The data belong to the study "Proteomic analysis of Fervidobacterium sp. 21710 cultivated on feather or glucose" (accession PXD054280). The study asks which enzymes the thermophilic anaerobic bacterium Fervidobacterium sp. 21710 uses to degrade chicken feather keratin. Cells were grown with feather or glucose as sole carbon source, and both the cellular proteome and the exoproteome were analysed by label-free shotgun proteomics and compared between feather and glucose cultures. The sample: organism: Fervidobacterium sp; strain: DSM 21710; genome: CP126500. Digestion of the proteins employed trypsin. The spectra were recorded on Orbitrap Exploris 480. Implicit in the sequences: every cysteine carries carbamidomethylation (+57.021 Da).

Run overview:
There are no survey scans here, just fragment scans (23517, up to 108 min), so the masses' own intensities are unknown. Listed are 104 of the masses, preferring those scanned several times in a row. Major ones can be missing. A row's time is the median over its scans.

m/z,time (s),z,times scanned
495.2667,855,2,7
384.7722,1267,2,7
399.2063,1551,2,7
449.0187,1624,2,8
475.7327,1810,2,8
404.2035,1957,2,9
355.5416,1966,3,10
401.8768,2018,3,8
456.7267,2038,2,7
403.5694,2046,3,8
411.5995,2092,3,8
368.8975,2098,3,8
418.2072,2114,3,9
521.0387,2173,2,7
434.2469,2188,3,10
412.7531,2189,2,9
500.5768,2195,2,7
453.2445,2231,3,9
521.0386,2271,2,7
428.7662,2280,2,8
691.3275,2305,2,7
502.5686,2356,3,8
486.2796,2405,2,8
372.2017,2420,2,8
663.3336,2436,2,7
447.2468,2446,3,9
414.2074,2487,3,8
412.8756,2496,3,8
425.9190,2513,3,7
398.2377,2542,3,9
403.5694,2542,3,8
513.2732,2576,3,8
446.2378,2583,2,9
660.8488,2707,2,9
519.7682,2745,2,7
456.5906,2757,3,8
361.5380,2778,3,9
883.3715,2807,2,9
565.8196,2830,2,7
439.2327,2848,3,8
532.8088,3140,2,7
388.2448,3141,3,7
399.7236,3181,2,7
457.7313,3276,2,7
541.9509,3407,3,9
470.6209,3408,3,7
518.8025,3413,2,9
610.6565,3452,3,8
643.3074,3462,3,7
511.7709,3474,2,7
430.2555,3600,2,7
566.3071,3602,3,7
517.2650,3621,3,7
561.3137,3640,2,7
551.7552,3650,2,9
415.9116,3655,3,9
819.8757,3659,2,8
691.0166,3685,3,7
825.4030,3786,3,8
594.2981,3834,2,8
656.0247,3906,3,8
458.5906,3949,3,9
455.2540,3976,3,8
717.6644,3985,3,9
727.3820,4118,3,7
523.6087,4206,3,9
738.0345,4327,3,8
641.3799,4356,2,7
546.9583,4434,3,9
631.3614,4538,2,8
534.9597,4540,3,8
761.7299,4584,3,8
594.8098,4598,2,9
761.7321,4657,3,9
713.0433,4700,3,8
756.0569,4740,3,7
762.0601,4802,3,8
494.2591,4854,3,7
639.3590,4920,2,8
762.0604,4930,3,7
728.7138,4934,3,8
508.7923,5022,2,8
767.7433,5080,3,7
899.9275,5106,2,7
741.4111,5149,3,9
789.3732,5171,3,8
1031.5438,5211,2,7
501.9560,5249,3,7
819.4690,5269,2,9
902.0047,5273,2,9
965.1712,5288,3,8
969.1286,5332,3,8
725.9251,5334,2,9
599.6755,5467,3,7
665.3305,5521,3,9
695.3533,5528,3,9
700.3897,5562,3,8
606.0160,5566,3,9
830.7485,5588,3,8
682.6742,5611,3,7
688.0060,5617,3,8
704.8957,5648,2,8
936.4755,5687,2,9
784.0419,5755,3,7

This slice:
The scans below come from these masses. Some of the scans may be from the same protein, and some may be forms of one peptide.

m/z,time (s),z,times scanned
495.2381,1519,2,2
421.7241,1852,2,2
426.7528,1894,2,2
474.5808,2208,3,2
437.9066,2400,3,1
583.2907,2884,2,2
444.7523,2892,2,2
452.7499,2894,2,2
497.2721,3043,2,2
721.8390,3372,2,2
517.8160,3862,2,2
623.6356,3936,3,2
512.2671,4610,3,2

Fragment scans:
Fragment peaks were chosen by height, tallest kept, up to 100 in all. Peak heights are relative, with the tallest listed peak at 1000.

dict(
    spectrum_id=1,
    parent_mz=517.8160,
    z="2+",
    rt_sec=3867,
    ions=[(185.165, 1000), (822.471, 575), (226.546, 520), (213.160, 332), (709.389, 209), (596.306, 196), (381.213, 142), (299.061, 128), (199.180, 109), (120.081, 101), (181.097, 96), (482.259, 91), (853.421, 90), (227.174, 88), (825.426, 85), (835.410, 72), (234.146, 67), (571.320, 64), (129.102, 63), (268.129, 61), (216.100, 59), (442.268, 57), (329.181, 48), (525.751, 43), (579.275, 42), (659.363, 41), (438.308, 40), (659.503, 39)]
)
First choice: VILLNTFSK - almost certain
From: PLP-dependent aminotransferase family protein (ENT78_00715, A0A7V4KBL5, Fervidobacterium pennivorans)
Assignments: 185.165 -> a2 | 822.471 -> y7 | 213.160 -> b2 | 709.389 -> y6 | 596.306 -> y5 | 381.213 -> y3 | 199.180 -> IL-CO internal | 120.081 -> imm. F | 482.259 -> y4 | 227.174 -> IL internal | 234.146 -> y2 | 129.102 -> y1-H2O | 216.100 -> NT internal | 442.268 -> LLNT internal | 329.181 -> LNT internal | 579.275 -> y5-NH3

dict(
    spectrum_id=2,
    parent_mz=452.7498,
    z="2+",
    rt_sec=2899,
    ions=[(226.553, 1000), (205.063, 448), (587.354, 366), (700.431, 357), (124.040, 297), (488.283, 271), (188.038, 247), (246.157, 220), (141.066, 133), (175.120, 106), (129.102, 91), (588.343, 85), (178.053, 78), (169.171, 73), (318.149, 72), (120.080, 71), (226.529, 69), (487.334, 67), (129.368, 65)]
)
First choice: GM(ox)LVIEAR - almost certain
From: Hydrolase (ENU12_00540, A0A172T2X8, Fervidobacterium pennivorans)
Assignments: 205.063 -> b2 | 587.354 -> y5 | 700.431 -> y6 | 488.283 -> y4 | 246.157 -> y2 | 141.066 -> b2-CH4SO | 175.120 -> y1 | 318.149 -> b3

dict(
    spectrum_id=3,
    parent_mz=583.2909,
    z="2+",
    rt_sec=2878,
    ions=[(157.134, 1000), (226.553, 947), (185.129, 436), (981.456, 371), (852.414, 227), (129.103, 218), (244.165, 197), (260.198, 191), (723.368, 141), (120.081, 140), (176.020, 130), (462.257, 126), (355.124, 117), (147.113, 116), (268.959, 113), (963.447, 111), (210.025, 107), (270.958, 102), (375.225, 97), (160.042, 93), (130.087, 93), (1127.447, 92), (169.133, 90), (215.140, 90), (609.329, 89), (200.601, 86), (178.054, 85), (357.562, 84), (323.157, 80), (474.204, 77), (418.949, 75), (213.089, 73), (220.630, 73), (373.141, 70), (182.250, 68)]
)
First choice: ALEENFSDIK - almost certain
From: PLP-dependent aminotransferase family protein (ENT78_00715, A0A7V4KBL5, Fervidobacterium pennivorans)
Assignments: 157.134 -> a2 | 185.129 -> b2 | 981.456 -> y8 | 852.414 -> y7 | 129.103 -> y1-H2O | 260.198 -> y2 | 723.368 -> y6 | 120.081 -> imm. F | 462.257 -> y4 | 147.113 -> y1 | 963.447 -> y8-H2O | 375.225 -> y3 | 130.087 -> y1-NH3 | 609.329 -> y5

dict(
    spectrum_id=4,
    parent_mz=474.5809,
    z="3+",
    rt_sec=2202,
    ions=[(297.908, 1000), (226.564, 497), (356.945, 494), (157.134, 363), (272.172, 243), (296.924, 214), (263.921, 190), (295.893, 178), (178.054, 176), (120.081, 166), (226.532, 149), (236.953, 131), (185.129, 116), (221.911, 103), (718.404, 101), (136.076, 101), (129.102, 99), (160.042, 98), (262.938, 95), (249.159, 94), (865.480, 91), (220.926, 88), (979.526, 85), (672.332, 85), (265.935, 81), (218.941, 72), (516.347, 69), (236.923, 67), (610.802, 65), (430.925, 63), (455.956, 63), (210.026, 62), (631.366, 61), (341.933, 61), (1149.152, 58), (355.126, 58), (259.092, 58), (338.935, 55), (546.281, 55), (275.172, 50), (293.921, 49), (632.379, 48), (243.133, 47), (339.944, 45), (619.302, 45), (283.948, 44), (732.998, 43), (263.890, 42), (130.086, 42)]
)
Against scan 3, this peptide measures about 256.15 Da heavier. The peaks in common include scan 3's b2. Moved by the same mass: that scan's y2 to 516.347 (y5 here), y3 to 631.366 (y6 here), y4 to 718.404 (y7 here), y5 to 865.480 (y8 here), y6 to 979.526 (y9 here).
First choice: ALEENFSDIKGAK - almost certain
From: PLP-dependent aminotransferase family protein (ENT78_00715, A0A7V4KBL5, Fervidobacterium pennivorans)
Assignments: 157.134 -> a2 | 120.081 -> imm. F | 185.129 -> b2 | 718.404 -> y7 | 129.102 -> y1-H2O | 865.480 -> y8 | 979.526 -> y9 | 516.347 -> y5 | 610.802 -> y11-NH3++ | 631.366 -> y6 | 546.281 -> y10-NH3++ | 275.172 -> y3 | 619.302 -> y11++ | 130.086 -> y1-NH3

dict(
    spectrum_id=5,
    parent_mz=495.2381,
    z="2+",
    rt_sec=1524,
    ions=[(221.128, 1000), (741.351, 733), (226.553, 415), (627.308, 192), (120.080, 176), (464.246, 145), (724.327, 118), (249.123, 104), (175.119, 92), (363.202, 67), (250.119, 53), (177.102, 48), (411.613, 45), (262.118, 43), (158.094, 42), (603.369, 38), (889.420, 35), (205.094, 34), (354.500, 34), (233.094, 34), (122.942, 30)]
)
First choice: TFNYTSTR - almost certain
From: Hydrolase (ENU12_00540, A0A172T2X8, Fervidobacterium pennivorans)
Assignments: 221.128 -> a2 | 741.351 -> y6 | 627.308 -> y5 | 120.080 -> imm. F | 464.246 -> y4 | 724.327 -> y6-NH3 | 249.123 -> b2 | 175.119 -> y1 | 363.202 -> y3 | 262.118 -> FN internal | 158.094 -> y1-NH3

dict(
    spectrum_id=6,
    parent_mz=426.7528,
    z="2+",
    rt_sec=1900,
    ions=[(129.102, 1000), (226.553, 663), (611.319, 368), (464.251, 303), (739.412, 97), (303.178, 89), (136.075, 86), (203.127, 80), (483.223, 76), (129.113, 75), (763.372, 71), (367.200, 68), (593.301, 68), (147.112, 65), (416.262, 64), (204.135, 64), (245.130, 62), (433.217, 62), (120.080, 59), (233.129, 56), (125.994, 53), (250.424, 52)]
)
First choice: IKFPYGK - almost certain
From: Hydrolase (ENU12_00540, A0A172T2X8, Fervidobacterium pennivorans)
Assignments: 129.102 -> y1-H2O | 611.319 -> y5 | 464.251 -> y4 | 739.412 -> y6 | 136.075 -> imm. Y | 367.200 -> y3 | 147.112 -> y1 | 204.135 -> y2 | 120.080 -> imm. F

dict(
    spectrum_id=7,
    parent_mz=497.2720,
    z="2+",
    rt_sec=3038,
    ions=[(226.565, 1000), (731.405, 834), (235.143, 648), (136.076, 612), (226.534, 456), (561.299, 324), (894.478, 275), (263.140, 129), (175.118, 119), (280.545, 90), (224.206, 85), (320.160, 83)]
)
First choice: VYGITGLDR - almost certain
From: PLP-dependent aminotransferase family protein (ENT78_00715, A0A7V4KBL5, Fervidobacterium pennivorans)
Assignments: 731.405 -> y7 | 235.143 -> a2 | 136.076 -> imm. Y | 561.299 -> y5 | 894.478 -> y8 | 263.140 -> b2 | 175.118 -> y1 | 320.160 -> b3

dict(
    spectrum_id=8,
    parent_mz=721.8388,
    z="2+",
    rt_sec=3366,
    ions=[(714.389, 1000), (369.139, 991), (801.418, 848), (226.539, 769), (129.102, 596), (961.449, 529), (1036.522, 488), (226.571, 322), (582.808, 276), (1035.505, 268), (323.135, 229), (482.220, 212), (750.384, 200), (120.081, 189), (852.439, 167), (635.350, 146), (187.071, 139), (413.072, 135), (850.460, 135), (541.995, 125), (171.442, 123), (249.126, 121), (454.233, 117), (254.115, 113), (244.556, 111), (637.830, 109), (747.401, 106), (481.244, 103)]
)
First choice: (pyro)-QAADLCSPSLNQR - highly likely
From: PLP-dependent aminotransferase family protein (ENT78_00715, A0A7V4KBL5, Fervidobacterium pennivorans)
Assignments: 714.389 -> y6 | 369.139 -> b4 | 801.418 -> y7 | 961.449 -> y8 | 482.220 -> b5 | 187.071 -> AD internal | 254.115 -> b3

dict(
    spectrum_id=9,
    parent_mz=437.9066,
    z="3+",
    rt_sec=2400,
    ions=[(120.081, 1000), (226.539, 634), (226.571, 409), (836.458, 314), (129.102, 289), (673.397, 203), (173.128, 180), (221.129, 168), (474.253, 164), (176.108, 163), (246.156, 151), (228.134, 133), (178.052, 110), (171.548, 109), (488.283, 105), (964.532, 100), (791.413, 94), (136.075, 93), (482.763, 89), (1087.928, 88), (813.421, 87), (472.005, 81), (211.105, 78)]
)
First choice: FTVQYGKIEAR - almost certain
From: Hydrolase (ENU12_00540, A0A172T2X8, Fervidobacterium pennivorans)
Assignments: 120.081 -> imm. F | 836.458 -> y7 | 673.397 -> y6 | 221.129 -> a2 | 474.253 -> y8-NH3++ | 246.156 -> y2 | 228.134 -> VQ internal | 488.283 -> y4 | 964.532 -> y8 | 136.075 -> imm. Y | 482.763 -> y8++

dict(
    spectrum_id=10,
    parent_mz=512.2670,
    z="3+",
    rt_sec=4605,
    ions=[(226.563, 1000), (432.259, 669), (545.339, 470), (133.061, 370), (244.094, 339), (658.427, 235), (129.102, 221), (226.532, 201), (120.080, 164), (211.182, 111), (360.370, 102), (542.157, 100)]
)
First choice: DQNEFDKIISIGR - about even / DQNEFDKIISLGR - about even
Mass alone cannot separate the I and L versions.
From: Dehydrogenase (JM64_09305, A0A172T530, Fervidobacterium pennivorans)
Assignments (top candidate): 432.259 -> y4 | 545.339 -> y5 | 244.094 -> b2 | 658.427 -> y6 | 120.080 -> imm. F

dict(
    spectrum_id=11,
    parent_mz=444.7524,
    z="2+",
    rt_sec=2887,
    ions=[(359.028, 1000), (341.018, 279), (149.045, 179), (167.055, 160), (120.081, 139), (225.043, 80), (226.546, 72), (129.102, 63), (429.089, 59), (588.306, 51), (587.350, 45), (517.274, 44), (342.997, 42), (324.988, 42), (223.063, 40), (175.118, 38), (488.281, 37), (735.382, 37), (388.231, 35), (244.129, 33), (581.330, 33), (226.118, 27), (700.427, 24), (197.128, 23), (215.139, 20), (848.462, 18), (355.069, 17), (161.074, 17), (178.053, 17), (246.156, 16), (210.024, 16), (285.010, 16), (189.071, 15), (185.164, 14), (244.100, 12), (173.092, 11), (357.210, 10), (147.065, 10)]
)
Compared with scan 2, this peptide measures about 15.99 Da lighter. The peaks in common include that scan's y1, y2, y4, y5 and y6. Shifted by that mass: scan 2's b2 to 189.071.
First choice: GMLVIEAR - highly likely
From: Hydrolase (ENU12_00540, A0A172T2X8, Fervidobacterium pennivorans)
Assignments: 587.350 -> y5 | 175.118 -> y1 | 488.281 -> y4 | 700.427 -> y6 | 161.074 -> a2 | 246.156 -> y2 | 189.071 -> b2
Looks chimeric with: EIDKIFAENVR/3 at m/z 445.24, with 388.231 -> y3 | 517.274 -> y4 | 588.306 -> y5 | 735.382 -> y6 | 848.462 -> y7

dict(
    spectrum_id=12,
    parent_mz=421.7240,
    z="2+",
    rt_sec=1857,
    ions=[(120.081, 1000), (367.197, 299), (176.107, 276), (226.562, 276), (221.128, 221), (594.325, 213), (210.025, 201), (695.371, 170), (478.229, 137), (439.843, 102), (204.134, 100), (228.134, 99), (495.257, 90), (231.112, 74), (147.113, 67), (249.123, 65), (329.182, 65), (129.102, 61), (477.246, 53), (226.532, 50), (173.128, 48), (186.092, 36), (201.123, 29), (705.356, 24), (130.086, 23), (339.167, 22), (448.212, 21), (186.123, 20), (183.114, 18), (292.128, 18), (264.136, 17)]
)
Relative to scan 9, this peptide measures about 469.26 Da lighter. Shifted by that mass: scan 9's y6 to 204.134 (y2 here), y7 to 367.197 (y3 here), y8 to 495.257 (y4 here).
First choice: FTVQYGK - almost certain
From: Hydrolase (ENU12_00540, A0A172T2X8, Fervidobacterium pennivorans)
Assignments: 120.081 -> imm. F | 367.197 -> y3 | 221.128 -> a2 | 594.325 -> y5 | 695.371 -> y6 | 478.229 -> y4-NH3 | 204.134 -> y2 | 228.134 -> VQ internal | 495.257 -> y4 | 231.112 -> b2-H2O | 147.113 -> y1 | 249.123 -> b2 | 329.182 -> TVQ internal | 129.102 -> y1-H2O | 477.246 -> y4-H2O | 173.128 -> TV-CO internal | 201.123 -> TV internal | 130.086 -> y1-NH3 | 186.123 -> y2-H2O | 183.114 -> TV-H2O internal | 292.128 -> QY internal | 264.136 -> QY-CO internal

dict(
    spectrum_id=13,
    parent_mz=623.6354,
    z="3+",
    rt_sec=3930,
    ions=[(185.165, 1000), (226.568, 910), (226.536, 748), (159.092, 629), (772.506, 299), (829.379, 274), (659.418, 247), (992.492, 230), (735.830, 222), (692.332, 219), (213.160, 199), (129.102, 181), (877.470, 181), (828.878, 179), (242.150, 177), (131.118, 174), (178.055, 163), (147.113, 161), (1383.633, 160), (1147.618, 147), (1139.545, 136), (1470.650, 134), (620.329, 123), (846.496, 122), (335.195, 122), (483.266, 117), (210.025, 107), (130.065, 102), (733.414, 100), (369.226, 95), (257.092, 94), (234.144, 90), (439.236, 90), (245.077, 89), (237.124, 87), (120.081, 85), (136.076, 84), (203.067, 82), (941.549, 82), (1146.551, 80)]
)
First choice: LVWSDEFDGKELDTSK - almost certain
From: a variant or close relative of Hydrolase (ENU12_00540, A0A172T2X8, Fervidobacterium pennivorans)
Assignments: 185.165 -> a2 | 159.092 -> y3-H2O++ | 829.379 -> y14++ 13C | 992.492 -> y9 | 735.830 -> y13++ | 213.160 -> b2 | 129.102 -> y1-H2O | 877.470 -> y8 | 828.878 -> y14++ | 147.113 -> y1 | 1383.633 -> y12 | 1139.545 -> y10 | 1470.650 -> y13 | 335.195 -> y3 | 234.144 -> y2 | 439.236 -> y8++ | 245.077 -> DE internal | 120.081 -> imm. F | 203.067 -> SD internal

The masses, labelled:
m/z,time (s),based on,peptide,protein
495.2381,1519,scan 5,TFNYTSTR,Hydrolase (A0A172T2X8)
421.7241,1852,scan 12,FTVQYGK,Hydrolase (A0A172T2X8)
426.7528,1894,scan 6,IKFPYGK,Hydrolase (A0A172T2X8)
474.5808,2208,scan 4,ALEENFSDIKGAK,PLP-dependent aminotransferase family protein (A0A7V4KBL5)
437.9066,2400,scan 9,FTVQYGKIEAR,Hydrolase (A0A172T2X8)
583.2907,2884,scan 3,ALEENFSDIK,PLP-dependent aminotransferase family protein (A0A7V4KBL5)
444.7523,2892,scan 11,GMLVIEAR,Hydrolase (A0A172T2X8)
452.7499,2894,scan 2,GM(ox)LVIEAR,Hydrolase (A0A172T2X8)
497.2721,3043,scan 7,VYGITGLDR,PLP-dependent aminotransferase family protein (A0A7V4KBL5)
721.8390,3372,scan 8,(pyro)-QAADLCSPSLNQR,PLP-dependent aminotransferase family protein (A0A7V4KBL5)
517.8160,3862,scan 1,VILLNTFSK,PLP-dependent aminotransferase family protein (A0A7V4KBL5)
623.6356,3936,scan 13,LVWSDEFDGKELDTSK,a variant or close relative of Hydrolase (A0A172T2X8)
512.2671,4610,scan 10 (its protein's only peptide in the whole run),DQNEFDKIISIGR (I or L uncertain),Dehydrogenase (A0A172T530) (rests on one peptide)

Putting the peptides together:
- Scans 1, 3, 4, 7 and 8: 5 peptides of PLP-dependent aminotransferase family protein (ENT78_00715, A0A7V4KBL5, Fervidobacterium pennivorans). These scans cover residues 87-95, 238-246, 272-284 and 316-328 of its 411 residues.
- Scans 2, 5, 6, 9, 11, 12 and 13: 6 peptides of Hydrolase (ENU12_00540, A0A172T2X8, Fervidobacterium pennivorans) or of its close relatives.